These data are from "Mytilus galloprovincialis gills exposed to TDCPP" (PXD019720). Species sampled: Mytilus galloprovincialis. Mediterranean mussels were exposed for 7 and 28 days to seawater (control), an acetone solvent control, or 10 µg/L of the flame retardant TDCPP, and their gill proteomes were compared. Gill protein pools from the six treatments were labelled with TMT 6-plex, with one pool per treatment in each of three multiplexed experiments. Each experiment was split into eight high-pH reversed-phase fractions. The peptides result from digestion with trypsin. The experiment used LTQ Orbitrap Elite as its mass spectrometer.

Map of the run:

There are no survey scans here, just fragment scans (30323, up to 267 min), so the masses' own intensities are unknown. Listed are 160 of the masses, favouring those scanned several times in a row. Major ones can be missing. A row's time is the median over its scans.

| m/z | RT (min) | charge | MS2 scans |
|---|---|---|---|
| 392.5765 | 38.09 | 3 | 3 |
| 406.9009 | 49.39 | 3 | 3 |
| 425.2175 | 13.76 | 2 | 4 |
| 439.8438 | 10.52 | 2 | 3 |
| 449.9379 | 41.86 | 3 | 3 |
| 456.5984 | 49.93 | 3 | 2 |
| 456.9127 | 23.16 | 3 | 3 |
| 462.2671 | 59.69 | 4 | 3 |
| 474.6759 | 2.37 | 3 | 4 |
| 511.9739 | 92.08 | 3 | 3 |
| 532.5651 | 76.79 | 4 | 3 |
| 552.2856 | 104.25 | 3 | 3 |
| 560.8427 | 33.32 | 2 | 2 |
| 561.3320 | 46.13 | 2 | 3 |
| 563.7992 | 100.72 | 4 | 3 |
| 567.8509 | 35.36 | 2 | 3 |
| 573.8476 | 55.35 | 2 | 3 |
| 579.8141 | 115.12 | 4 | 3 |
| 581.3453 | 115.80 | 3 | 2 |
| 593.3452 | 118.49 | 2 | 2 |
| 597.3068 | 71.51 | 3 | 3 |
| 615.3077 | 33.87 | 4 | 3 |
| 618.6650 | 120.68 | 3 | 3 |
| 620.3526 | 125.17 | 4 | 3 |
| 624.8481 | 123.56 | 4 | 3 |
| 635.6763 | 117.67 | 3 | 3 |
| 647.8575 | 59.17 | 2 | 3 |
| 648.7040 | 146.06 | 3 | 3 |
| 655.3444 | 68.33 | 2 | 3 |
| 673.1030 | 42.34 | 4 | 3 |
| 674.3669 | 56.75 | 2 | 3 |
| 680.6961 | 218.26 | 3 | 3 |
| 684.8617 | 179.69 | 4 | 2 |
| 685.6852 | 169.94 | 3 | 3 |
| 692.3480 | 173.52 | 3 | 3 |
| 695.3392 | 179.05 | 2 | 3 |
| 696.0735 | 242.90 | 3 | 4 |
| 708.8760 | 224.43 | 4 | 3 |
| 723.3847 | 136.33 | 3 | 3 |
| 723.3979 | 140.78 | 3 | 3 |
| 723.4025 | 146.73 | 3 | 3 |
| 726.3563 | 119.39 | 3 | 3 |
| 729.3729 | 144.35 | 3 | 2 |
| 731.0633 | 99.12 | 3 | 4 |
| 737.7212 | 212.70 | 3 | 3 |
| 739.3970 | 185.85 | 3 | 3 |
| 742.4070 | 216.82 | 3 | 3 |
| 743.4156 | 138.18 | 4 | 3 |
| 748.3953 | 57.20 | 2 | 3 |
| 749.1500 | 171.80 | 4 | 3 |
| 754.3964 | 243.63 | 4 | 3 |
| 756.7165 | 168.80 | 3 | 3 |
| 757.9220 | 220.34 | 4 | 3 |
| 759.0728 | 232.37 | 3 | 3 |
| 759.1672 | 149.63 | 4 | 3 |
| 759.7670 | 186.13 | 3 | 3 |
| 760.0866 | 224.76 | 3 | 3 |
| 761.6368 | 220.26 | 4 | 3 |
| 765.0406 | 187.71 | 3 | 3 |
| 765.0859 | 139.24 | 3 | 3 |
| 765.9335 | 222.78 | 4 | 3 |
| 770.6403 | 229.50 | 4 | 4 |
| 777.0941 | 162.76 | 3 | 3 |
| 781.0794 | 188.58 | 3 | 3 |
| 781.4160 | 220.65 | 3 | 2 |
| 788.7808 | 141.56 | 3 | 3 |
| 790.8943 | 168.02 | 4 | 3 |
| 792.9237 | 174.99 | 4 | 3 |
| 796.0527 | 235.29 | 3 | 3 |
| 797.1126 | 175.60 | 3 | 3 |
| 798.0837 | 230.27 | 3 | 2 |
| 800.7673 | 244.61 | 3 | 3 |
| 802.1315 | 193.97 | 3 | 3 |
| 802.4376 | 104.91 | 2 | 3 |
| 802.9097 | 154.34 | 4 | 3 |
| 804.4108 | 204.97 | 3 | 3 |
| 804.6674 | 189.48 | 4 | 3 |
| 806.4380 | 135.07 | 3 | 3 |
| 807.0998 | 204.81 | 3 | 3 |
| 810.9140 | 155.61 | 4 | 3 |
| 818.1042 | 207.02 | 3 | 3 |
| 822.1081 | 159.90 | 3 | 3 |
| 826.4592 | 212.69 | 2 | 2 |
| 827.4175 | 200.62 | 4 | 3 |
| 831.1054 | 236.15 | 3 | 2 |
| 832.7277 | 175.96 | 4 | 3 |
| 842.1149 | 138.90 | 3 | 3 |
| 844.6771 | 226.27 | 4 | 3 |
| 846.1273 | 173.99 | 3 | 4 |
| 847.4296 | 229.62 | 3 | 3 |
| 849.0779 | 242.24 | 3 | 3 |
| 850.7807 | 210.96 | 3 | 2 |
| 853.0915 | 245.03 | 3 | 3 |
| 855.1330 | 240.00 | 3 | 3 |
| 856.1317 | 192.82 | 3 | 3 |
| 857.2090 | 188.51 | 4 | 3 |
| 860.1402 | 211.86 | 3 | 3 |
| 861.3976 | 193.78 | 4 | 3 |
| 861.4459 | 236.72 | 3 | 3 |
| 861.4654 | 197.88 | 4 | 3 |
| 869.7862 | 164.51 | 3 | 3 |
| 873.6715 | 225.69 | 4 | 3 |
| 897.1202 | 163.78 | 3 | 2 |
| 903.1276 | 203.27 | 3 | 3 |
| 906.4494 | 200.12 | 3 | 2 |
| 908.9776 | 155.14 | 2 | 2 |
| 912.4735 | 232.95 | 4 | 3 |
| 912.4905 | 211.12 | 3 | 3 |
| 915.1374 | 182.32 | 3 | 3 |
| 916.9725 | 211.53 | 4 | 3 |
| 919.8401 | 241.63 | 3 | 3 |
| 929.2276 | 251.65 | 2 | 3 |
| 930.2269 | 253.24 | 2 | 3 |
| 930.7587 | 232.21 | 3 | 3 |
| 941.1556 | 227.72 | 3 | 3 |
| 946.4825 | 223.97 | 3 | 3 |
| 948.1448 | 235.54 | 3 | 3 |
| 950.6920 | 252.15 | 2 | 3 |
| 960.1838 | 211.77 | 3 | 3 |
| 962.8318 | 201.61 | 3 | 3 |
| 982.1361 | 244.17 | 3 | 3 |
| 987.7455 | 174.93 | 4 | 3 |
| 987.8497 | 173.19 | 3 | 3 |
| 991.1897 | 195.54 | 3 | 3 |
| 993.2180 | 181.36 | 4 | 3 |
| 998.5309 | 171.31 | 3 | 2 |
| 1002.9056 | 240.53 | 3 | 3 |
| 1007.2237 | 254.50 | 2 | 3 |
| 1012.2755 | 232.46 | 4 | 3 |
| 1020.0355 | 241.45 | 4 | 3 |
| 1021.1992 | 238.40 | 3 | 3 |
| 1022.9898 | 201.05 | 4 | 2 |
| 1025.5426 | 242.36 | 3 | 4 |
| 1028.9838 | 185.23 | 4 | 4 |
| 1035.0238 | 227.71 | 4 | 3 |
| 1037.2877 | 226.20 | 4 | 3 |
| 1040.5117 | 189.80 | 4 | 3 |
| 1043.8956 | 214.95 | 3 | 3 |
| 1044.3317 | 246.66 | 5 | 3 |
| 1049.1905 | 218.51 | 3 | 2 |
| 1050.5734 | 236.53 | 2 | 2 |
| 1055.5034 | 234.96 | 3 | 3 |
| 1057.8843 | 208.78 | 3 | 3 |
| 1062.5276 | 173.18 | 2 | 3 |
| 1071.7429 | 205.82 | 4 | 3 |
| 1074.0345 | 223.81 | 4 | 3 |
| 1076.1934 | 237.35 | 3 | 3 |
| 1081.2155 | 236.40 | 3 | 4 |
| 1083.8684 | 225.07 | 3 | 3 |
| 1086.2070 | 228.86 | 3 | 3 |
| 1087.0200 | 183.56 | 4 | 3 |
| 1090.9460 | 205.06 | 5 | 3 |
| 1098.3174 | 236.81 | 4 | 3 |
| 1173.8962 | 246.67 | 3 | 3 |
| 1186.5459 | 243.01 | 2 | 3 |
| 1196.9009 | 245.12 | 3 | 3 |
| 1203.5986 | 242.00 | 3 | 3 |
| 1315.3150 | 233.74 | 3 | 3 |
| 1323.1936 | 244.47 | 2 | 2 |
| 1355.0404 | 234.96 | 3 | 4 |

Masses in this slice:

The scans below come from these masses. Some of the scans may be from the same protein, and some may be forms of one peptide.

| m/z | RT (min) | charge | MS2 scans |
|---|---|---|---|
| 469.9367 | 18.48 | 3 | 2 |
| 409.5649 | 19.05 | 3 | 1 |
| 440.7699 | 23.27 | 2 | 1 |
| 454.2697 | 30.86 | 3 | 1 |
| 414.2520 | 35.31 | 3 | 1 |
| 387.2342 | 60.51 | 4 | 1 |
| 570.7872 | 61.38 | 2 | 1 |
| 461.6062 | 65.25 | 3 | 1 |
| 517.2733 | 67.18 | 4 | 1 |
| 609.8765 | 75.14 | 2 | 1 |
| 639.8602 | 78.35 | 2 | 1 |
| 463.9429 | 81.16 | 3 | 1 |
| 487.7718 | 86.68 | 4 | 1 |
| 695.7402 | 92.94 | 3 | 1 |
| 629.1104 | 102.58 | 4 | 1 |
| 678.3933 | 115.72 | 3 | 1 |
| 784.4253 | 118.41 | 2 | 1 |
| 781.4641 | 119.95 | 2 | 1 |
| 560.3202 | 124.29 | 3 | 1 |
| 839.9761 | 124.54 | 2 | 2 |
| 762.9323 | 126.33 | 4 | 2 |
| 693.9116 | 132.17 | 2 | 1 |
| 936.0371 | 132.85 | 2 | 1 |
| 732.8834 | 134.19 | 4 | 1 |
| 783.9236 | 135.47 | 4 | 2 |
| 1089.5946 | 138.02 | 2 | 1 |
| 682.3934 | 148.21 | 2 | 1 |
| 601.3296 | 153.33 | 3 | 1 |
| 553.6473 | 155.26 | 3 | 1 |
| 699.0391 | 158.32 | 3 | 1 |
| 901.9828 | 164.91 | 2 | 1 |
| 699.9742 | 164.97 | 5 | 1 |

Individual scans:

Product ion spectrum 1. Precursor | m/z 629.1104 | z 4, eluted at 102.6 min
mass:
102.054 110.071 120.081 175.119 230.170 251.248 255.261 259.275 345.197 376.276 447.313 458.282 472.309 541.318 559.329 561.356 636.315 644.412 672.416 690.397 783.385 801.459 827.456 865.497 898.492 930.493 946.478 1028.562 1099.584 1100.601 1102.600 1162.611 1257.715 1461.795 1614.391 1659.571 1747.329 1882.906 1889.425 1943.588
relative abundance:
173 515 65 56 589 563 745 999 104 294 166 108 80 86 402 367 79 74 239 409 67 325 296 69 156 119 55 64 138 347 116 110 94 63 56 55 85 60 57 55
Top hit: [+229.1629]-DLTIEETNK[+229.1629]LAHENAK[+229.1629]
Chance of being right: 99%
Alternatives: none close
From: Tryptophan--tRNA ligase, cytoplasmic (MGAL_10B021588, A0A8B6CDT5)
Explained peaks: 230.170 is whole tag, 110.071 is immonium H, 690.397 is y(4), 559.329 is b(3), 561.356 is y(3), 801.459 is b(5), 827.456 is y(5), 376.276 is y(1), 672.416 is b(4), 102.054 is immonium E, 447.313 is y(2), 898.492 is y(6), 930.493 is b(6), 458.282 is b(2), 345.197 is b(1), 541.318 is b(3)-H2O, 472.309 is int NK[+229.1629]

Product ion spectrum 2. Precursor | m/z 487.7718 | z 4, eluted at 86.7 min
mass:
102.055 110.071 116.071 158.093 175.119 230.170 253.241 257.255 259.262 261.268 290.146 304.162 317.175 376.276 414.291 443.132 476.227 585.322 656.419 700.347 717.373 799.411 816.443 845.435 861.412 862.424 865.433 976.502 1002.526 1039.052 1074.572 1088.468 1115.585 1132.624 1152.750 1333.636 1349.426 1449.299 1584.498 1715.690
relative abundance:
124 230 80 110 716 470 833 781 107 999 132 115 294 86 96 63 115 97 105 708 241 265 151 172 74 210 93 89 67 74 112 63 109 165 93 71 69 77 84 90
Top hit: [+229.1629]-RSEDVLGEK[+229.1629]WDR
Chance of being right: 99%
Alternatives: none close
From: MICOS complex subunit MIC10 (MGAL_10B090154, A0A8B6F700)
Explained peaks: 175.119 is y(1), 700.347 is b(4)-NH3, 230.170 is whole tag, 799.411 is b(5)-NH3, 717.373 is b(4), 1132.624 is y(7), 816.443 is b(5), 290.146 is y(2), 102.055 is immonium E, 476.227 is y(3), 158.093 is y(1)-NH3, 1115.585 is b(8), 585.322 is b(3)-NH3, 1002.526 is y(6)-NH3

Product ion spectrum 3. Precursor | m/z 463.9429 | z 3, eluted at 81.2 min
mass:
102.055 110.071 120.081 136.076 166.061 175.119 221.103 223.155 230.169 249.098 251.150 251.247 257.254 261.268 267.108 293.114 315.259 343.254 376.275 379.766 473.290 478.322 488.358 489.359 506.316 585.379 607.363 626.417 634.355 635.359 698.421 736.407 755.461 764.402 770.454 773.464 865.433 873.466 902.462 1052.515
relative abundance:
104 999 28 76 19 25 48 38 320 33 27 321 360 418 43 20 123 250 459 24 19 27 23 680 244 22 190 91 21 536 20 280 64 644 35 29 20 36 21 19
Top hit: [+229.1629]-IYEEHLK[+229.1629]
Chance of being right: 99%
Alternatives: none close
From: Enhancer of rudimentary homolog (MGAL_10B045026, A0A8B6H5I3)
Explained peaks: 110.071 is immonium H, 489.359 is y(2), 764.402 is b(4), 635.359 is b(3), 376.275 is y(1), 230.169 is whole tag, 736.407 is a(4), 343.254 is b(1), 506.316 is b(2), 607.363 is a(3), 315.259 is a(1), 102.055 is immonium E, 626.417 is y(3), 136.076 is immonium Y, 755.461 is y(4), 267.108 is int EH, 223.155 is int HL-CO, 249.098 is int EH-H2O, 251.150 is int HL, 478.322 is a(2), 293.114 is int YE

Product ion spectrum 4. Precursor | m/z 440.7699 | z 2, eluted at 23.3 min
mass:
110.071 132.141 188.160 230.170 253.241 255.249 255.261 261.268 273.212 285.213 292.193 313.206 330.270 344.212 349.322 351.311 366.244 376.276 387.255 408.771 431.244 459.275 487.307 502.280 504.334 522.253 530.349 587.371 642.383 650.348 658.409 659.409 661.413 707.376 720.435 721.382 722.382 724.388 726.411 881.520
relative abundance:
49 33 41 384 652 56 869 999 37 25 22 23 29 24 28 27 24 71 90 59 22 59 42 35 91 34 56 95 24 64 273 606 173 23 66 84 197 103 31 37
Top hit: no confident match

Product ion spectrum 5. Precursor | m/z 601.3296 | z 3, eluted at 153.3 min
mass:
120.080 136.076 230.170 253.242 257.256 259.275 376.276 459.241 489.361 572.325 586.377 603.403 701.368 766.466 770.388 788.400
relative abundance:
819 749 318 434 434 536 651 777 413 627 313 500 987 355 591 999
Top hit: [+229.1629]-NDLESFTYNLK[+229.1629]
Chance of being right: 99%
Alternatives: none close
From: Endoplasmic reticulum chaperone BIP (MGAL_10B043700, A0A8B6DZ82)
Explained peaks: 788.400 is b(5), 701.368 is b(4), 120.080 is immonium F, 459.241 is b(2), 136.076 is immonium Y, 376.276 is y(1), 572.325 is b(3), 770.388 is b(5)-H2O, 603.403 is y(3), 489.361 is y(2), 766.466 is y(4), 230.170 is whole tag, 586.377 is y(3)-NH3

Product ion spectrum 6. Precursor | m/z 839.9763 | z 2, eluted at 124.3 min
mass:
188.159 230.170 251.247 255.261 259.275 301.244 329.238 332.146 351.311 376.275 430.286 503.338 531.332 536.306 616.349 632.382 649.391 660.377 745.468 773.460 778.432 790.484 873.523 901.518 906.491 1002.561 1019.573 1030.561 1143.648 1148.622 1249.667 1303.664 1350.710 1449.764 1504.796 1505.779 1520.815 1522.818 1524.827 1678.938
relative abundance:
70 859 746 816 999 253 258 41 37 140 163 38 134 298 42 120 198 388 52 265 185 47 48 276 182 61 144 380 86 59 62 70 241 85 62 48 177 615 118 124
Top hit: [+229.1629]-VTTELQEIC[+57.0215]K[+229.1629]
Chance of being right: 99%
Alternatives: none close
From: 14-3-3 protein epsilon (MGAL_10B065428, A0A8B6HIS2)
Explained peaks: 230.170 is whole tag, 660.377 is b(4), 1030.561 is b(7), 536.306 is y(2), 901.518 is b(6), 773.460 is b(5), 329.238 is b(1), 301.244 is a(1), 1350.710 is y(9), 649.391 is y(3), 778.432 is y(4), 906.491 is y(5), 430.286 is b(2), 1019.573 is y(6), 376.275 is y(1), 531.332 is b(3), 1678.938 is prec, 632.382 is a(4), 1143.648 is b(8), 1249.667 is y(8), 1002.561 is a(7), 1148.622 is y(7), 745.468 is a(5), 873.523 is a(6), 332.146 is int TTE, 503.338 is a(3)

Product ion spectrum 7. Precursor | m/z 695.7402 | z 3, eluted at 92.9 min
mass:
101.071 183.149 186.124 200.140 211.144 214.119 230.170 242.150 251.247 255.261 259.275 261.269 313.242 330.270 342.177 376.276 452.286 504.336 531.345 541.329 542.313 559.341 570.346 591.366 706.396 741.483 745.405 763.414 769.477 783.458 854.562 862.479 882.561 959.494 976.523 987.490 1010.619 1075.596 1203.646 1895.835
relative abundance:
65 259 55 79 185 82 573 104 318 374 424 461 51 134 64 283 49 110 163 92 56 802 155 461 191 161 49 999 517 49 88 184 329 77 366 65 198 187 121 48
Top hit: NSK[+229.1629]PIIQVNVGDSQK[+229.1629]
Chance of being right: 99%
Alternatives: none close
From: Endoplasmic reticulum chaperone BIP (MGAL_10B043700, A0A8B6DZ82)
Explained peaks: 763.414 is y(5), 559.341 is b(3), 230.170 is whole tag, 769.477 is b(5), 591.366 is y(3), 976.523 is y(7), 882.561 is b(6), 376.276 is y(1), 183.149 is int PI-CO, 1010.619 is b(7), 706.396 is y(4), 1075.596 is y(8), 211.144 is int PI, 862.479 is y(6), 531.345 is a(3), 741.483 is a(5), 1203.646 is y(9), 504.336 is y(2), 242.150 is int IQ, 541.329 is b(3)-H2O, 854.562 is a(6), 214.119 is int VN, 959.494 is y(7)-NH3, 101.071 is immonium Q, 342.177 is int QVN, 542.313 is b(3)-NH3, 186.124 is int VN-CO, 745.405 is y(5)-H2O, 452.286 is int PIIQ

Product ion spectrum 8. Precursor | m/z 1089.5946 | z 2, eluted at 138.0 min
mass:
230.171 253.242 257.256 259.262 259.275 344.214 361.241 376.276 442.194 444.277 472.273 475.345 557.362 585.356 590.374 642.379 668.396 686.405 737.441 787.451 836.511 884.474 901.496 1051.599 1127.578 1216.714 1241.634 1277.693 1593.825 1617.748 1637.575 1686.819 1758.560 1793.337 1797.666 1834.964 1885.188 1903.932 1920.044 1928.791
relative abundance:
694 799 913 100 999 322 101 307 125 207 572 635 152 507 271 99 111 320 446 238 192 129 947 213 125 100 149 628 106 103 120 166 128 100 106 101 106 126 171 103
Top hit: [+229.1629]-NQLTTNPENTVFDVK[+229.1629]
Chance of being right: 99%
Alternatives: none close
From: Endoplasmic reticulum chaperone BIP (MGAL_10B043700, A0A8B6DZ82)
Explained peaks: 901.496 is b(6), 230.171 is whole tag, 475.345 is y(2), 1277.693 is y(9), 472.273 is b(2), 585.356 is b(3), 737.441 is y(4), 344.214 is b(1), 686.405 is b(4), 376.276 is y(1), 590.374 is y(3), 787.451 is b(5), 1051.599 is y(7), 444.277 is a(2), 836.511 is y(5), 1686.819 is b(13)-NH3, 557.362 is a(3), 1241.634 is b(9), 884.474 is b(6)-NH3, 442.194 is int TNPE, 668.396 is b(4)-H2O, 1593.825 is y(12), 1834.964 is y(14)

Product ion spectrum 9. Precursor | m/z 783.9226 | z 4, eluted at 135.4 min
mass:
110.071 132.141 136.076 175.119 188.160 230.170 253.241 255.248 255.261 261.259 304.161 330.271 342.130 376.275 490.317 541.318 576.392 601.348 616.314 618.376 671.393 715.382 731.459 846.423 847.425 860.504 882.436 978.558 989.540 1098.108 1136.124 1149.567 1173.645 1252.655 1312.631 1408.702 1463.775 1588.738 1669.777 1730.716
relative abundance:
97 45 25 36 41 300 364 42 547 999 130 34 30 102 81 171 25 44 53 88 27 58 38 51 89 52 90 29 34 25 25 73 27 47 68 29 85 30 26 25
Top hit: [+229.1629]-EK[+229.1629]DFQELDK[+229.1629]YC[+57.0215]EEIQNK[+229.1629]
Chance of being right: 99%
Alternatives: none close
From: Uncharacterized protein (MGAL_10B015146, A0A8B6CXK0)
Explained peaks: 230.170 is whole tag, 376.275 is y(1), 618.376 is y(3), 1463.775 is b(8), 490.317 is y(2), 1149.567 is y(7), 1312.631 is y(8), 715.382 is b(11)+++, 860.504 is y(5), 601.348 is y(3)-NH3, 731.459 is y(4), 989.540 is y(6), 978.558 is b(4), 136.076 is immonium Y

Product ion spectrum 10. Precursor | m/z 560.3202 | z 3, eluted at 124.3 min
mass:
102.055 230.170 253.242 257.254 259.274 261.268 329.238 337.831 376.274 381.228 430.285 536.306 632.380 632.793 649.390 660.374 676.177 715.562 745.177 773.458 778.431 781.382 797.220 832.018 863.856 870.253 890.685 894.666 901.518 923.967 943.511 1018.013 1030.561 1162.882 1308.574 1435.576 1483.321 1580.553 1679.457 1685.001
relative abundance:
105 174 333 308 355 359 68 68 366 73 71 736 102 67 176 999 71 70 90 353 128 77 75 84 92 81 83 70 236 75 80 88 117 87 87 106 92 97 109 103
Same neutral mass as scan 6, at another charge and at about the same time. Recurring here: scan 6's b(4), b(5), b(6), b(7), y(1), y(2), y(3) and y(4).
Top hit: [+229.1629]-VTTELQEIC[+57.0215]K[+229.1629]
Chance of being right: 99%
Alternatives: none close
From: 14-3-3 protein epsilon (MGAL_10B065428, A0A8B6HIS2)
Explained peaks: 660.374 is b(4), 536.306 is y(2), 376.274 is y(1), 773.458 is b(5), 901.518 is b(6), 649.390 is y(3), 230.170 is whole tag, 778.431 is y(4), 1030.561 is b(7), 102.055 is immonium E, 632.380 is a(4), 430.285 is b(2), 329.238 is b(1)

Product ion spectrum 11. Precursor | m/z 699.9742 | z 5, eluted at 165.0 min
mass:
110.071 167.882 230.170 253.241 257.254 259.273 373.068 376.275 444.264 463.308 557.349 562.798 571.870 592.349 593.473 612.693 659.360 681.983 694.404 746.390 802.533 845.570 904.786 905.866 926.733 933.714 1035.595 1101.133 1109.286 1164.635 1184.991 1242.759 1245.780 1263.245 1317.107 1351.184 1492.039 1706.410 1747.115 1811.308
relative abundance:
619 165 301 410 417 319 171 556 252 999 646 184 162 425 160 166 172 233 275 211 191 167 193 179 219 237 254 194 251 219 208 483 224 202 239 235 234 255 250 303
Top hit: [+229.1629]-DVLHLLDEHLLK[+229.1629]EATEDTDSGNESK[+229.1629]
Chance of being right: 90%
Alternatives: none close
From: 14-3-3 protein epsilon (MGAL_10B065428, A0A8B6HIS2)
Explained peaks: 463.308 is y(2), 557.349 is b(3), 110.071 is immonium H, 376.275 is y(1), 592.349 is y(3), 230.170 is whole tag, 694.404 is b(4), 1035.595 is b(7), 444.264 is b(2), 1164.635 is b(8), 746.390 is y(5)-NH3

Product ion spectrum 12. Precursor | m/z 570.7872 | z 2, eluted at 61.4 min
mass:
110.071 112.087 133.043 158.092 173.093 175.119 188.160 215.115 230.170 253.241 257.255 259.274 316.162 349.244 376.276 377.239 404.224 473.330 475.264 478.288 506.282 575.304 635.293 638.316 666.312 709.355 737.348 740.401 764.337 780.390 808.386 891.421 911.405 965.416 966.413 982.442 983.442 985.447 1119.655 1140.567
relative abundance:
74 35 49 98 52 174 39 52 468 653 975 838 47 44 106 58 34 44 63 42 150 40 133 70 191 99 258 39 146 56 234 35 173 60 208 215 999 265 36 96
Top hit: [+229.1629]-FEC[+57.0215]AATGR
Chance of being right: 99%
Alternatives: none close
From: Ig-like domain-containing protein (MGAL_10B037132, A0A8B6DZ33)
Explained peaks: 230.170 is whole tag, 737.348 is b(4), 808.386 is b(5), 666.312 is b(3), 175.119 is y(1), 506.282 is b(2), 764.337 is y(7), 635.293 is y(6), 709.355 is a(4), 158.092 is y(1)-NH3, 1140.567 is prec, 638.316 is a(3), 475.264 is y(5), 377.239 is b(1), 780.390 is a(5), 215.115 is y(2)-NH3, 133.043 is immonium C(cam), 316.162 is y(3)-NH3, 349.244 is a(1), 478.288 is a(2), 891.421 is b(6)-H2O, 112.087 is immonium R-NH3, 404.224 is y(4)

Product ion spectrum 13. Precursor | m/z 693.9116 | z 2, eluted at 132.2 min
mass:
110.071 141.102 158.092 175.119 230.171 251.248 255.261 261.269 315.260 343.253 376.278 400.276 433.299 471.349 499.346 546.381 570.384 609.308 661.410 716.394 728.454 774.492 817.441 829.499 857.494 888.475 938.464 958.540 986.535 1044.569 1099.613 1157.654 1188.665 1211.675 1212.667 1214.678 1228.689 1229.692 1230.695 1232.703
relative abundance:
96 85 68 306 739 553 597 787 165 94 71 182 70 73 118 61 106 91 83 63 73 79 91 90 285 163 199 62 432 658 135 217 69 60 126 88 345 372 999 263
Top hit: [+229.1629]-IGVATGEELLR
Chance of being right: 99%
Alternatives: none close
From: Choline dehydrogenase (MGAL_10B092287, A0A8B6C6X3)
Explained peaks: 230.171 is whole tag, 1044.569 is y(10), 986.535 is b(8), 175.119 is y(1), 857.494 is b(7), 400.276 is b(2), 315.260 is a(1), 888.475 is y(8), 1099.613 is b(9), 499.346 is b(3), 570.384 is b(4), 343.253 is b(1), 817.441 is y(7), 829.499 is a(7), 471.349 is a(3), 728.454 is b(6), 158.092 is y(1)-NH3, 716.394 is y(6), 958.540 is a(8)

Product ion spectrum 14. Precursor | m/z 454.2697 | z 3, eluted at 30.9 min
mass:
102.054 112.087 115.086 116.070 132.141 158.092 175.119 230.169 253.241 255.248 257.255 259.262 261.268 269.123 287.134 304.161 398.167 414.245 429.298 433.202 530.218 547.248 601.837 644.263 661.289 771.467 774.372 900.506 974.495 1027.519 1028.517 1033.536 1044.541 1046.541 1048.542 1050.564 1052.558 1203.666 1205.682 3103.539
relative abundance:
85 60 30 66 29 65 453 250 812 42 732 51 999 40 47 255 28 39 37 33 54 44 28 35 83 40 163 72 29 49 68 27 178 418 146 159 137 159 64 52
Top hit: [+229.1629]-K[+229.1629]LNNEER
Chance of being right: 99%
Alternatives: none close
From: 14-3-3 protein epsilon (MGAL_10B065428, A0A8B6HIS2)
Explained peaks: 175.119 is y(1), 304.161 is y(2), 230.169 is whole tag, 774.372 is y(6), 102.054 is immonium E, 661.289 is y(5), 158.092 is y(1)-NH3, 112.087 is immonium R-NH3, 530.218 is y(4)-NH3, 287.134 is y(2)-NH3, 547.248 is y(4), 644.263 is y(5)-NH3, 433.202 is y(3)

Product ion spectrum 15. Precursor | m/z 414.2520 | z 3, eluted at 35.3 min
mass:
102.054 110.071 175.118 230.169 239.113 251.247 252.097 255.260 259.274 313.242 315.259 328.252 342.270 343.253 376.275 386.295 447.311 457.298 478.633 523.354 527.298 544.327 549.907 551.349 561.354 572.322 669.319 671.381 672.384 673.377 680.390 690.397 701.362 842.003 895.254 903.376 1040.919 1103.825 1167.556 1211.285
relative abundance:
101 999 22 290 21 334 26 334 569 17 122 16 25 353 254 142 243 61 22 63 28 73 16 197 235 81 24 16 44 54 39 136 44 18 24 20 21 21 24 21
Compared with scan 1, this peptide measures about 1272.68 Da lighter. The peaks in common include that scan's y(1), y(2), y(3) and y(4).
Top hit: [+229.1629]-LAHENAK[+229.1629]
Chance of being right: 98%
Alternatives: none close
From: Tryptophan--tRNA ligase, cytoplasmic (MGAL_10B021588, A0A8B6CDT5)
Explained peaks: 110.071 is immonium H, 343.253 is b(1), 230.169 is whole tag, 376.275 is y(1), 447.311 is y(2), 561.354 is y(3), 551.349 is b(3), 386.295 is a(2), 690.397 is y(4), 315.259 is a(1), 102.054 is immonium E, 544.327 is y(3)-NH3, 523.354 is a(3), 672.384 is y(4)-H2O, 680.390 is b(4)

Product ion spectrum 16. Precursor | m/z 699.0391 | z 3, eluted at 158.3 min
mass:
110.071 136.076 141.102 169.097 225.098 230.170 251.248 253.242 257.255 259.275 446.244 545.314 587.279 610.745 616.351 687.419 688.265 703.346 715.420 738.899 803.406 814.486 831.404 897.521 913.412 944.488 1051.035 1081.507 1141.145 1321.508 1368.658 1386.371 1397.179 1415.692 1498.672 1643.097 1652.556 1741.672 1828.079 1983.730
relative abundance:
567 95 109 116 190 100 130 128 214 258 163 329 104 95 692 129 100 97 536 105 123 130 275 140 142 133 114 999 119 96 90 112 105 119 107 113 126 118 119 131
Top hit: [+229.1629]-VTN[+0.9840]AVVTVPAYFNDAQR
Chance of being right: 85%
Alternatives: another sequence or form (prob. 15%)
From: Endoplasmic reticulum chaperone BIP (MGAL_10B043700, A0A8B6DZ82)
Explained peaks: 1081.507 is y(9), 616.351 is b(4), 715.420 is b(5), 545.314 is b(3), 913.412 is y(7), 897.521 is b(7)-H2O, 814.486 is b(6), 230.170 is whole tag, 136.076 is immonium Y

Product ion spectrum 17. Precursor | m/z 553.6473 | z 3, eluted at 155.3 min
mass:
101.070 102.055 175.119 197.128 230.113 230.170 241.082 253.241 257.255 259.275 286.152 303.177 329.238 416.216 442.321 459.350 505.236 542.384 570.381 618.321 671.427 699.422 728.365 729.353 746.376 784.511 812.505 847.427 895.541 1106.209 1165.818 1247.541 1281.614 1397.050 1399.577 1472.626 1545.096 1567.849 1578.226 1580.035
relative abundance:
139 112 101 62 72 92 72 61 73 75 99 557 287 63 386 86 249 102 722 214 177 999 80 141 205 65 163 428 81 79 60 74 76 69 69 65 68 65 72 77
Top hit: [+229.1629]-VLQELTQISDQR
Chance of being right: 99%
Alternatives: none close
From: Dynein regulatory complex subunit 3 (MGAL_10B047733, A0A8B6DGN3)
Explained peaks: 699.422 is b(4), 570.381 is b(3), 303.177 is y(2), 847.427 is y(7), 442.321 is b(2), 329.238 is b(1), 505.236 is y(4), 618.321 is y(5), 746.376 is y(6), 671.427 is a(4), 812.505 is b(5), 729.353 is y(6)-NH3, 101.070 is immonium Q, 102.055 is immonium E, 542.384 is a(3), 175.119 is y(1), 286.152 is y(2)-NH3, 230.170 is whole tag, 895.541 is b(6)-H2O, 728.365 is y(6)-H2O, 230.113 is int TQ, 784.511 is a(5)

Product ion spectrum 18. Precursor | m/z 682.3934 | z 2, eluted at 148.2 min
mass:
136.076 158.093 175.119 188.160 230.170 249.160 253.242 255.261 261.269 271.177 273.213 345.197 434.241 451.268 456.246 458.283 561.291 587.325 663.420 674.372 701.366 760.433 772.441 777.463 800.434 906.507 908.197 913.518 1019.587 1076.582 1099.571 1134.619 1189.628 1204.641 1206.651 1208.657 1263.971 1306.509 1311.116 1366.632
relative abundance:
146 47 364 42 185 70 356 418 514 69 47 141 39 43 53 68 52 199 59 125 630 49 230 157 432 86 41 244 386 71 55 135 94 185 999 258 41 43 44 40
Top hit: [+229.1629]-DLENVIYLR
Chance of being right: 99%
Alternatives: none close
From: Dynein regulatory complex subunit 3 (MGAL_10B047733, A0A8B6DGN3)
Explained peaks: 701.366 is b(4), 800.434 is b(5), 1019.587 is y(8), 175.119 is y(1), 913.518 is b(6), 772.441 is a(5), 587.325 is b(3), 230.170 is whole tag, 777.463 is y(6), 136.076 is immonium Y, 345.197 is b(1), 906.507 is y(7), 1076.582 is b(7), 271.177 is y(2)-NH3, 458.283 is b(2), 663.420 is y(5), 456.246 is int LENV, 760.433 is y(6)-NH3, 158.093 is y(1)-NH3, 451.268 is y(3), 434.241 is y(3)-NH3

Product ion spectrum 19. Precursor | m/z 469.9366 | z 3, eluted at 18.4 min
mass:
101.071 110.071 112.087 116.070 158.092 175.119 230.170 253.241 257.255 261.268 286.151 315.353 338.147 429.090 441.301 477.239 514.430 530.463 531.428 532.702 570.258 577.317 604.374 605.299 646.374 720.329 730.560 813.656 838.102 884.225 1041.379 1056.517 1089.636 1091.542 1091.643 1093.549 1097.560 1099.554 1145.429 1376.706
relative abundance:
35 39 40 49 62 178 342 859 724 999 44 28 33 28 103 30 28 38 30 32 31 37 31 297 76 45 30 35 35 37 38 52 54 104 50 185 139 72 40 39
Top hit: [+229.1629]-TK[+229.1629]DQSSQR
Chance of being right: 90%
Alternatives: none close
From: HECT-type E3 ubiquitin transferase (MGAL_10B066880, A0A8B6G1D3)
Explained peaks: 230.170 is whole tag, 605.299 is y(5), 175.119 is y(1), 158.092 is y(1)-NH3, 720.329 is y(6), 286.151 is y(2)-NH3, 112.087 is immonium R-NH3, 101.071 is immonium Q, 477.239 is y(4)

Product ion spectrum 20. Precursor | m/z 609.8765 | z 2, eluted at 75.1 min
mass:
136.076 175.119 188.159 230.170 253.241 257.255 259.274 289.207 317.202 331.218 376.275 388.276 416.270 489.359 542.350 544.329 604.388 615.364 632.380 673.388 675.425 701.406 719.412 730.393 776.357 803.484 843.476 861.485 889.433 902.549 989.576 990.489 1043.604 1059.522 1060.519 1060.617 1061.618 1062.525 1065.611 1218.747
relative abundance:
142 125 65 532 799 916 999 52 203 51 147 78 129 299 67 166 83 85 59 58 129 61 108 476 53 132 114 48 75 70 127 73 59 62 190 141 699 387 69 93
Top hit: [+229.1629]-SVQADIK[+229.1629]
Chance of being right: 99%
Alternatives: none close
From: Endoplasmic reticulum chaperone BIP (MGAL_10B043700, A0A8B6DZ82)
Explained peaks: 230.170 is whole tag, 730.393 is b(5), 489.359 is y(2), 317.202 is b(1), 544.329 is b(3), 376.275 is y(1), 803.484 is y(5), 416.270 is b(2), 675.425 is y(4), 843.476 is b(6), 1218.747 is prec, 615.364 is b(4), 604.388 is y(3), 388.276 is a(2), 902.549 is y(6), 289.207 is a(1)

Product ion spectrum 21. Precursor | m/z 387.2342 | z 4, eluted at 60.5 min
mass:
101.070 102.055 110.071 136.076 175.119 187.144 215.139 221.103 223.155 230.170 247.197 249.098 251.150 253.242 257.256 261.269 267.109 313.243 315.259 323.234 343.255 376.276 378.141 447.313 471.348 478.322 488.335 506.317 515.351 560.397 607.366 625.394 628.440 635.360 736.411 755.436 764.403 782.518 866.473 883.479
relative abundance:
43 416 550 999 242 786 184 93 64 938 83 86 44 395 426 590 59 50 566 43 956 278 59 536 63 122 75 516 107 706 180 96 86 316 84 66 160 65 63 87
Relative to scan 3, this peptide measures about 156.10 Da heavier. The peaks in common include scan 3's b(1), b(2), b(3) and b(4). Shifted by that mass: that scan's y(3) to 782.518 (y(4) here).
Top hit: [+229.1629]-IYEEHLK[+229.1629]R
Chance of being right: 99%
Alternatives: none close
From: Enhancer of rudimentary homolog (MGAL_10B045026, A0A8B6H5I3)
Explained peaks: 136.076 is immonium Y, 343.255 is b(1), 230.170 is whole tag, 315.259 is a(1), 110.071 is immonium H, 506.317 is b(2), 102.055 is immonium E, 635.360 is b(3), 175.119 is y(1), 607.366 is a(3), 764.403 is b(4), 478.322 is a(2), 515.351 is y(2)-NH3, 628.440 is y(3)-NH3, 249.098 is int EH-H2O, 736.411 is a(4), 782.518 is y(4), 223.155 is int HL-CO, 471.348 is int LK[+229.1629], 267.109 is int EH, 251.150 is int HL, 323.234 is y(3)++

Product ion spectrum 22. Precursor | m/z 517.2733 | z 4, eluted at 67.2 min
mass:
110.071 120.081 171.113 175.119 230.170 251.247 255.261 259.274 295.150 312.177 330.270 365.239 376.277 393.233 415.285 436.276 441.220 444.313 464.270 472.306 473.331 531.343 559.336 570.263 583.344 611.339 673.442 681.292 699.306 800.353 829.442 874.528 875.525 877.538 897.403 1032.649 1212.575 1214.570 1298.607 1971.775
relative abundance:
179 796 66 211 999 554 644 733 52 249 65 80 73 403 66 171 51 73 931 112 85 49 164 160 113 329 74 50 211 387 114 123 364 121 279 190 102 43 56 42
Top hit: [+229.1629]-YAFSGGK[+229.1629]PTEEEHR
Chance of being right: 99%
Alternatives: none close
From: Tryptophan--tRNA ligase, cytoplasmic (MGAL_10B021588, A0A8B6CDT5)
Explained peaks: 230.170 is whole tag, 464.270 is b(2), 120.081 is immonium F, 393.233 is b(1), 800.353 is y(6), 611.339 is b(3), 897.403 is y(7), 312.177 is y(2), 175.119 is y(1), 699.306 is y(5), 110.071 is immonium H, 436.276 is a(2), 559.336 is int SGGK[+229.1629], 570.263 is y(4), 583.344 is a(3), 472.306 is int GGK[+229.1629], 365.239 is a(1), 415.285 is int GK[+229.1629], 295.150 is y(2)-NH3, 441.220 is y(3), 681.292 is y(5)-H2O

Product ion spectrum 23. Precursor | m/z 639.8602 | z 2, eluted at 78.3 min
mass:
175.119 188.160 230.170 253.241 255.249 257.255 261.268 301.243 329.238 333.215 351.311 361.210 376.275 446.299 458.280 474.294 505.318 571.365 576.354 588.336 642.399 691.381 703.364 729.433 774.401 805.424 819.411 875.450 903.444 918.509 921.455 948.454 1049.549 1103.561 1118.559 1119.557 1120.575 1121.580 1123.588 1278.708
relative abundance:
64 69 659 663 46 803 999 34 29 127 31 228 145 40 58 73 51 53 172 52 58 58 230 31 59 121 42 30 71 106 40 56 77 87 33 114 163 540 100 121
Top hit: [+229.1629]-MINDAEK[+229.1629]
Chance of being right: 99%
Alternatives: none close
From: Endoplasmic reticulum chaperone BIP (MGAL_10B043700, A0A8B6DZ82)
Explained peaks: 230.170 is whole tag, 703.364 is b(4), 361.210 is b(1), 576.354 is y(3), 376.275 is y(1), 333.215 is a(1), 805.424 is y(5), 1278.708 is prec, 918.509 is y(6), 474.294 is b(2), 903.444 is b(6), 774.401 is b(5), 691.381 is y(4), 588.336 is b(3), 505.318 is y(2), 446.299 is a(2), 875.450 is a(6)

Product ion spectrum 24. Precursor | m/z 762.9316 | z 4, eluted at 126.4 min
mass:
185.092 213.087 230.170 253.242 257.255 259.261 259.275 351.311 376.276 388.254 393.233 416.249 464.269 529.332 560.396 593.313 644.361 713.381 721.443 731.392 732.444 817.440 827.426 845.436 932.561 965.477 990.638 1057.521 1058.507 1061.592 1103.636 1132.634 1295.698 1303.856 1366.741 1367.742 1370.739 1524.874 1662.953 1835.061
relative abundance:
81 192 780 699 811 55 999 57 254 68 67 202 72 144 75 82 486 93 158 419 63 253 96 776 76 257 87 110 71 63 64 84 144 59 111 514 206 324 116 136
Top hit: [+229.1629]-WLDSNPDATTEELK[+229.1629]EQK[+229.1629]K[+229.1629]
Chance of being right: 90%
Alternatives: none close
From: Endoplasmic reticulum chaperone BIP (MGAL_10B043700, A0A8B6DZ82)
Explained peaks: 230.170 is whole tag, 845.436 is b(5), 644.361 is b(3), 731.392 is b(4), 376.276 is y(1), 817.440 is a(5), 416.249 is b(1), 529.332 is b(2), 1057.521 is b(7), 827.426 is b(5)-H2O, 713.381 is b(4)-H2O, 990.638 is y(4), 388.254 is a(1)

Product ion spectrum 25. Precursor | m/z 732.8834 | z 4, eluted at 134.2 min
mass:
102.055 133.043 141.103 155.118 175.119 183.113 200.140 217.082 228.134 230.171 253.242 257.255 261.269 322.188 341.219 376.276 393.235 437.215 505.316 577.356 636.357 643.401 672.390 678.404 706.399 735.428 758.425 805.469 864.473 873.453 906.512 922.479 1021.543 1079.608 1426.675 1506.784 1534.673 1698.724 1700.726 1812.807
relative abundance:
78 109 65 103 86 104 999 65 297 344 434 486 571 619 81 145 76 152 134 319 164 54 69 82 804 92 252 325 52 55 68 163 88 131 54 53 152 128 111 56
Top hit: [+229.1629]-YLAEVTDEDGAEGK[+229.1629]QEVMEK[+229.1629]
Chance of being right: 99%
Alternatives: none close
From: 14-3-3 protein epsilon (MGAL_10B065428, A0A8B6HIS2)
Explained peaks: 706.399 is b(4), 230.171 is whole tag, 805.469 is b(5), 577.356 is b(3), 636.357 is y(3), 376.276 is y(1), 505.316 is y(2), 735.428 is y(4), 1021.543 is b(7), 678.404 is a(4), 102.055 is immonium E, 393.235 is b(1), 672.390 is int EGK[+229.1629]Q, 906.512 is b(6), 864.473 is y(5)

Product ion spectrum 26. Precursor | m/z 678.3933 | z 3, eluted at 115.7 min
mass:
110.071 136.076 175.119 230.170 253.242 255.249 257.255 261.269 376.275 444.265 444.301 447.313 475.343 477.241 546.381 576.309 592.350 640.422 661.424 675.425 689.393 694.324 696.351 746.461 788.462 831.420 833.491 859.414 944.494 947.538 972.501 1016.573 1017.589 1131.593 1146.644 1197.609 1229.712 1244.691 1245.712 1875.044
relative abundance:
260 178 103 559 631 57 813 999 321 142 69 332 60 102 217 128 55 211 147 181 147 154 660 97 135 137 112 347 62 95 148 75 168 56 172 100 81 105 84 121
Top hit: [+229.1629]-K[+229.1629]SDIDEVVLVGGSTR
Chance of being right: 99%
Alternatives: none close
From: a variant or close relative of Endoplasmic reticulum chaperone BIP (MGAL_10B043700, A0A8B6DZ82)
Explained peaks: 230.170 is whole tag, 1146.644 is b(6), 1017.589 is b(5), 689.393 is y(7), 444.265 is y(9)++, 788.462 is y(8), 576.309 is y(6), 1244.691 is y(12), 175.119 is y(1), 477.241 is y(5), 1245.712 is b(7), 1016.573 is y(10), 1131.593 is y(11)

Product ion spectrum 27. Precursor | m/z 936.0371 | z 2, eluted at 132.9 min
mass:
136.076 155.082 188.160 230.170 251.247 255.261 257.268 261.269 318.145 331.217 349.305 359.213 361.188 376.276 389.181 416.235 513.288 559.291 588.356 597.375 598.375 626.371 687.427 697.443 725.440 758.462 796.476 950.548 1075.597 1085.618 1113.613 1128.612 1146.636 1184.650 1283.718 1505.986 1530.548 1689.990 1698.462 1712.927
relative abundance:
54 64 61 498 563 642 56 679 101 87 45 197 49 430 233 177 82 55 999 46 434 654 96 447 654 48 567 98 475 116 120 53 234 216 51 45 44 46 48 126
Top hit: [+229.1629]-EGPLVAPGYAVPDK[+229.1629]
Chance of being right: 99%
Alternatives: none close
From: Mitochondria-eating protein C-terminal domain-containing protein (MGAL_10B076470, A0A8B6D420)
Explained peaks: 588.356 is y(3), 725.440 is b(5), 626.371 is b(4), 796.476 is b(6), 230.170 is whole tag, 1075.597 is y(8), 697.443 is a(5), 598.375 is a(4), 376.276 is y(1), 1146.636 is y(9), 389.181 is int APGY, 1184.650 is b(10), 359.213 is b(1), 416.235 is b(2), 1113.613 is b(9), 1085.618 is a(9), 318.145 is int PGY, 950.548 is b(8), 687.427 is y(4), 331.217 is a(1), 513.288 is b(3), 155.082 is int GP, 136.076 is immonium Y, 1283.718 is b(11), 758.462 is y(5)

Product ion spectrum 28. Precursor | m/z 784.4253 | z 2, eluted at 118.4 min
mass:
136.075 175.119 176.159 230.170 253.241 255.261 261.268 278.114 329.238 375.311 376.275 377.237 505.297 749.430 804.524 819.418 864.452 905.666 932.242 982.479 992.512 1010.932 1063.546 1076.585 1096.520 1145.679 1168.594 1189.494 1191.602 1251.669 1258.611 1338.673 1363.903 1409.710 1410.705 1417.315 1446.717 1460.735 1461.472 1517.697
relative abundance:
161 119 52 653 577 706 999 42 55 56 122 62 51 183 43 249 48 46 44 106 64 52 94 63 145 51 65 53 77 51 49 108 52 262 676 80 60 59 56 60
Top hit: [+229.1629]-FQAGADYNVVVR
Chance of being right: 99%
Alternatives: none close
From: Galectin (A0A0C5Q4G0)
Explained peaks: 230.170 is whole tag, 819.418 is b(6), 749.430 is y(6), 136.075 is immonium Y, 1096.520 is b(8), 175.119 is y(1), 982.479 is b(7), 1063.546 is y(10), 1191.602 is y(11), 992.512 is y(9), 377.237 is b(1), 505.297 is b(2), 864.452 is y(7)

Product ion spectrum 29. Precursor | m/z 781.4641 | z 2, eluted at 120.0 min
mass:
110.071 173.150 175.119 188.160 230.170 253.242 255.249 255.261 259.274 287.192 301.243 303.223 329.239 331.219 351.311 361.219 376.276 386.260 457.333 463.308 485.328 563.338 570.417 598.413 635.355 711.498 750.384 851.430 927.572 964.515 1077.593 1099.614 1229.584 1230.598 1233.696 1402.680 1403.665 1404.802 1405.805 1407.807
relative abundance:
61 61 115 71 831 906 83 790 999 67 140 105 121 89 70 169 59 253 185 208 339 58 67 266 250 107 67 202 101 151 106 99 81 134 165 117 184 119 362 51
Top hit: [+229.1629]-VGVIITDGDSK[+229.1629]
Chance of being right: 99%
Alternatives: none close
From: Uncharacterized protein (MGAL_10B005637, A0A8B6FYG0)
Explained peaks: 230.170 is whole tag, 485.328 is b(3), 598.413 is b(4), 386.260 is b(2), 635.355 is y(4), 463.308 is y(2), 851.430 is y(6), 457.333 is a(3), 1233.696 is y(10), 964.515 is y(7), 301.243 is a(1), 329.239 is b(1), 711.498 is b(5), 1077.593 is y(8), 927.572 is b(7), 1099.614 is b(9), 570.417 is a(4), 750.384 is y(5), 376.276 is y(1)

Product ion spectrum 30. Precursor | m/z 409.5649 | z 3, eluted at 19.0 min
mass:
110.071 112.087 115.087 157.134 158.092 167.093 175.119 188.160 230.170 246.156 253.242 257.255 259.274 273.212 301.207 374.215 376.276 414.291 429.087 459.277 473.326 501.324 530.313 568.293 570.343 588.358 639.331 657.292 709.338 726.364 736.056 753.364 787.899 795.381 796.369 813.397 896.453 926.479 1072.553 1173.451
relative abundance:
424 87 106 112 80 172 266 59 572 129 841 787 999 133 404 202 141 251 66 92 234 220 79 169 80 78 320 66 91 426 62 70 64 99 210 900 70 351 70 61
Top hit: [+229.1629]-ALSSAH[+57.0215]QAR
Chance of being right: 90%
Alternatives: none close
From: Endoplasmic reticulum chaperone BIP (MGAL_10B043700, A0A8B6DZ82)
Explained peaks: 813.397 is y(7), 230.170 is whole tag, 726.364 is y(6), 110.071 is immonium H, 301.207 is b(1), 926.479 is y(8), 639.331 is y(5), 175.119 is y(1), 414.291 is b(2), 473.326 is a(3), 501.324 is b(3), 796.369 is y(7)-NH3, 374.215 is y(3), 568.293 is y(4), 273.212 is a(1), 246.156 is y(2), 795.381 is y(7)-H2O, 709.338 is y(6)-NH3, 112.087 is immonium R-NH3, 570.343 is b(4)-H2O, 158.092 is y(1)-NH3, 588.358 is b(4)

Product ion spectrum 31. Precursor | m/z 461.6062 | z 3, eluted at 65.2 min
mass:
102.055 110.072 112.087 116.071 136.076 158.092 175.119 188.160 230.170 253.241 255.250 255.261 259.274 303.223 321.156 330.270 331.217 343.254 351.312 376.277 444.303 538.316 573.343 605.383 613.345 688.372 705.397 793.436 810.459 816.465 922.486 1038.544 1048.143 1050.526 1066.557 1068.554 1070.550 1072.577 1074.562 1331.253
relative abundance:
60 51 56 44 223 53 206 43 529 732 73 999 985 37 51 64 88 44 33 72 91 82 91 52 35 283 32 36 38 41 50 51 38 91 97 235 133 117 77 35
Top hit: [+229.1629]-TLEDK[+229.1629]YR
Chance of being right: 98%
Alternatives: none close
From: UspA domain-containing protein (MGAL_10B057697, A0A8B6H5R0)
Explained peaks: 230.170 is whole tag, 688.372 is b(4), 136.076 is immonium Y, 175.119 is y(1), 444.303 is b(2), 573.343 is b(3), 331.217 is b(1), 102.055 is immonium E, 112.087 is immonium R-NH3, 158.092 is y(1)-NH3, 321.156 is y(2)-NH3, 922.486 is y(5)-NH3, 810.459 is y(4), 303.223 is a(1), 793.436 is y(4)-NH3

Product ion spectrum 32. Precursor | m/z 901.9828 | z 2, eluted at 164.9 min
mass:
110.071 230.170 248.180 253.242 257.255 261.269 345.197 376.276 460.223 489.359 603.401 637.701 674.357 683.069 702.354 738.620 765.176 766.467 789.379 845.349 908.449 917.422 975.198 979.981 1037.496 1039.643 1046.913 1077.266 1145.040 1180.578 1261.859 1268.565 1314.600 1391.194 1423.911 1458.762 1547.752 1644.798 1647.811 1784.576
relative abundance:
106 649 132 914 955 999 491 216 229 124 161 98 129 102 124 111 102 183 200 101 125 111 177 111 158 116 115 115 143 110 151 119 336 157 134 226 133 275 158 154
Against scan 5, the neutral mass is about 0.98 Da heavier. The peaks in common include scan 5's y(1), y(2), y(3) and y(4). Moved by the same mass: that scan's b(2) to 460.223, b(4) to 702.354, b(5) to 789.379.
Top hit: [+229.1629]-N[+0.9840]DLESFTYNLK[+229.1629]
Chance of being right: 99%
Alternatives: none close
From: Endoplasmic reticulum chaperone BIP (MGAL_10B043700, A0A8B6DZ82)
Explained peaks: 230.170 is whole tag, 345.197 is b(1), 1314.600 is b(9), 460.223 is b(2), 1458.762 is y(10), 376.276 is y(1), 789.379 is b(5), 766.467 is y(4), 603.401 is y(3), 1037.496 is b(7), 674.357 is a(4), 489.359 is y(2), 702.354 is b(4)

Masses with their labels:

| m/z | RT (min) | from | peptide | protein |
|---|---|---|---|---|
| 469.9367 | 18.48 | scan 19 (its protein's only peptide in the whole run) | [+229.1629]-TK[+229.1629]DQSSQR | HECT-type E3 ubiquitin transferase (A0A8B6G1D3) (rests on one peptide) |
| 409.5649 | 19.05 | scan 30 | [+229.1629]-ALSSAH[+57.0215]QAR | Endoplasmic reticulum chaperone BIP (A0A8B6DZ82) |
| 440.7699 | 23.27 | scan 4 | unknown | - |
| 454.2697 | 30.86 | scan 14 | [+229.1629]-K[+229.1629]LNNEER | 14-3-3 protein epsilon (A0A8B6HIS2) |
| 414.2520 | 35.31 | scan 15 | [+229.1629]-LAHENAK[+229.1629] | Tryptophan--tRNA ligase, cytoplasmic (A0A8B6CDT5) |
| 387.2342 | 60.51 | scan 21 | [+229.1629]-IYEEHLK[+229.1629]R | Enhancer of rudimentary homolog (A0A8B6H5I3) |
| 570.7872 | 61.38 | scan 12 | [+229.1629]-FEC[+57.0215]AATGR | Ig-like domain-containing protein (A0A8B6DZ33) |
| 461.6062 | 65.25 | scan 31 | [+229.1629]-TLEDK[+229.1629]YR | UspA domain-containing protein (A0A8B6H5R0) |
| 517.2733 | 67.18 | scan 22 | [+229.1629]-YAFSGGK[+229.1629]PTEEEHR | Tryptophan--tRNA ligase, cytoplasmic (A0A8B6CDT5) |
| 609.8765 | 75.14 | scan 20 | [+229.1629]-SVQADIK[+229.1629] | Endoplasmic reticulum chaperone BIP (A0A8B6DZ82) |
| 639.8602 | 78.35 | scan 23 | [+229.1629]-MINDAEK[+229.1629] | Endoplasmic reticulum chaperone BIP (A0A8B6DZ82) |
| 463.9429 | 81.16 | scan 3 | [+229.1629]-IYEEHLK[+229.1629] | Enhancer of rudimentary homolog (A0A8B6H5I3) |
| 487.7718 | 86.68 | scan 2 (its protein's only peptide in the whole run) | [+229.1629]-RSEDVLGEK[+229.1629]WDR | MICOS complex subunit MIC10 (A0A8B6F700) (rests on one peptide) |
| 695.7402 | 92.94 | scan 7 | NSK[+229.1629]PIIQVNVGDSQK[+229.1629] | Endoplasmic reticulum chaperone BIP (A0A8B6DZ82) |
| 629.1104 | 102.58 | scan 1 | [+229.1629]-DLTIEETNK[+229.1629]LAHENAK[+229.1629] | Tryptophan--tRNA ligase, cytoplasmic (A0A8B6CDT5) |
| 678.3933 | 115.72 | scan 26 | [+229.1629]-K[+229.1629]SDIDEVVLVGGSTR | a variant or close relative of Endoplasmic reticulum chaperone BIP (A0A8B6DZ82) |
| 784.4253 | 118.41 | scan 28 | [+229.1629]-FQAGADYNVVVR | Galectin (A0A0C5Q4G0) |
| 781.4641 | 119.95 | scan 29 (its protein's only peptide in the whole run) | [+229.1629]-VGVIITDGDSK[+229.1629] | Uncharacterized protein (A0A8B6FYG0) (rests on one peptide) |
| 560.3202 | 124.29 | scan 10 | [+229.1629]-VTTELQEIC[+57.0215]K[+229.1629] | 14-3-3 protein epsilon (A0A8B6HIS2) |
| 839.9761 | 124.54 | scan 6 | [+229.1629]-VTTELQEIC[+57.0215]K[+229.1629] | 14-3-3 protein epsilon (A0A8B6HIS2) |
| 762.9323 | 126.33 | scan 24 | [+229.1629]-WLDSNPDATTEELK[+229.1629]EQK[+229.1629]K[+229.1629] | Endoplasmic reticulum chaperone BIP (A0A8B6DZ82) |
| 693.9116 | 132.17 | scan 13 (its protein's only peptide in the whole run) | [+229.1629]-IGVATGEELLR | Choline dehydrogenase (A0A8B6C6X3) (rests on one peptide) |
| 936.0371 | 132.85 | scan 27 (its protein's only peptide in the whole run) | [+229.1629]-EGPLVAPGYAVPDK[+229.1629] | Mitochondria-eating protein C-terminal domain-containing protein (A0A8B6D420) (rests on one peptide) |
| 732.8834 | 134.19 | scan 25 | [+229.1629]-YLAEVTDEDGAEGK[+229.1629]QEVMEK[+229.1629] | 14-3-3 protein epsilon (A0A8B6HIS2) |
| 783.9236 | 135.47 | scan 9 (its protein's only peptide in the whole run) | [+229.1629]-EK[+229.1629]DFQELDK[+229.1629]YC[+57.0215]EEIQNK[+229.1629] | Uncharacterized protein (A0A8B6CXK0) (rests on one peptide) |
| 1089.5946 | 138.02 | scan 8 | [+229.1629]-NQLTTNPENTVFDVK[+229.1629] | Endoplasmic reticulum chaperone BIP (A0A8B6DZ82) |
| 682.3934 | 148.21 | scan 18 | [+229.1629]-DLENVIYLR | Dynein regulatory complex subunit 3 (A0A8B6DGN3) |
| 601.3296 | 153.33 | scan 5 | [+229.1629]-NDLESFTYNLK[+229.1629] | Endoplasmic reticulum chaperone BIP (A0A8B6DZ82) |
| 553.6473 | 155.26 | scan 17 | [+229.1629]-VLQELTQISDQR | Dynein regulatory complex subunit 3 (A0A8B6DGN3) |
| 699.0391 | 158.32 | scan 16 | [+229.1629]-VTN[+0.9840]AVVTVPAYFNDAQR | Endoplasmic reticulum chaperone BIP (A0A8B6DZ82) |
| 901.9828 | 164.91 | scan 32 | [+229.1629]-N[+0.9840]DLESFTYNLK[+229.1629] | Endoplasmic reticulum chaperone BIP (A0A8B6DZ82) |
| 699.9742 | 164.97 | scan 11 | [+229.1629]-DVLHLLDEHLLK[+229.1629]EATEDTDSGNESK[+229.1629] | 14-3-3 protein epsilon (A0A8B6HIS2) |

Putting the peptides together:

- Scans 1, 15 and 22: 3 peptides of Tryptophan--tRNA ligase, cytoplasmic (MGAL_10B021588, A0A8B6CDT5). These scans cover residues 146-161 and 316-329 of its 411 residues.
- Scans 3 and 21: 2 peptides of Enhancer of rudimentary homolog (MGAL_10B045026, A0A8B6H5I3). These scans cover residues 35-42 of its 99 residues.
- Scans 5, 7, 8, 16, 20, 23, 24, 26, 30 and 32: 9 peptides of Endoplasmic reticulum chaperone BIP (MGAL_10B043700, A0A8B6DZ82) or of its close relatives.
- Scans 6, 10, 11, 14 and 25: 4 peptides of 14-3-3 protein epsilon (MGAL_10B065428, A0A8B6HIS2). These scans cover residues 42-48, 93-127 and 140-159 of its 260 residues.
- Scans 17 and 18: 2 peptides of Dynein regulatory complex subunit 3 (MGAL_10B047733, A0A8B6DGN3). These scans cover residues 151-159 and 340-351 of its 531 residues.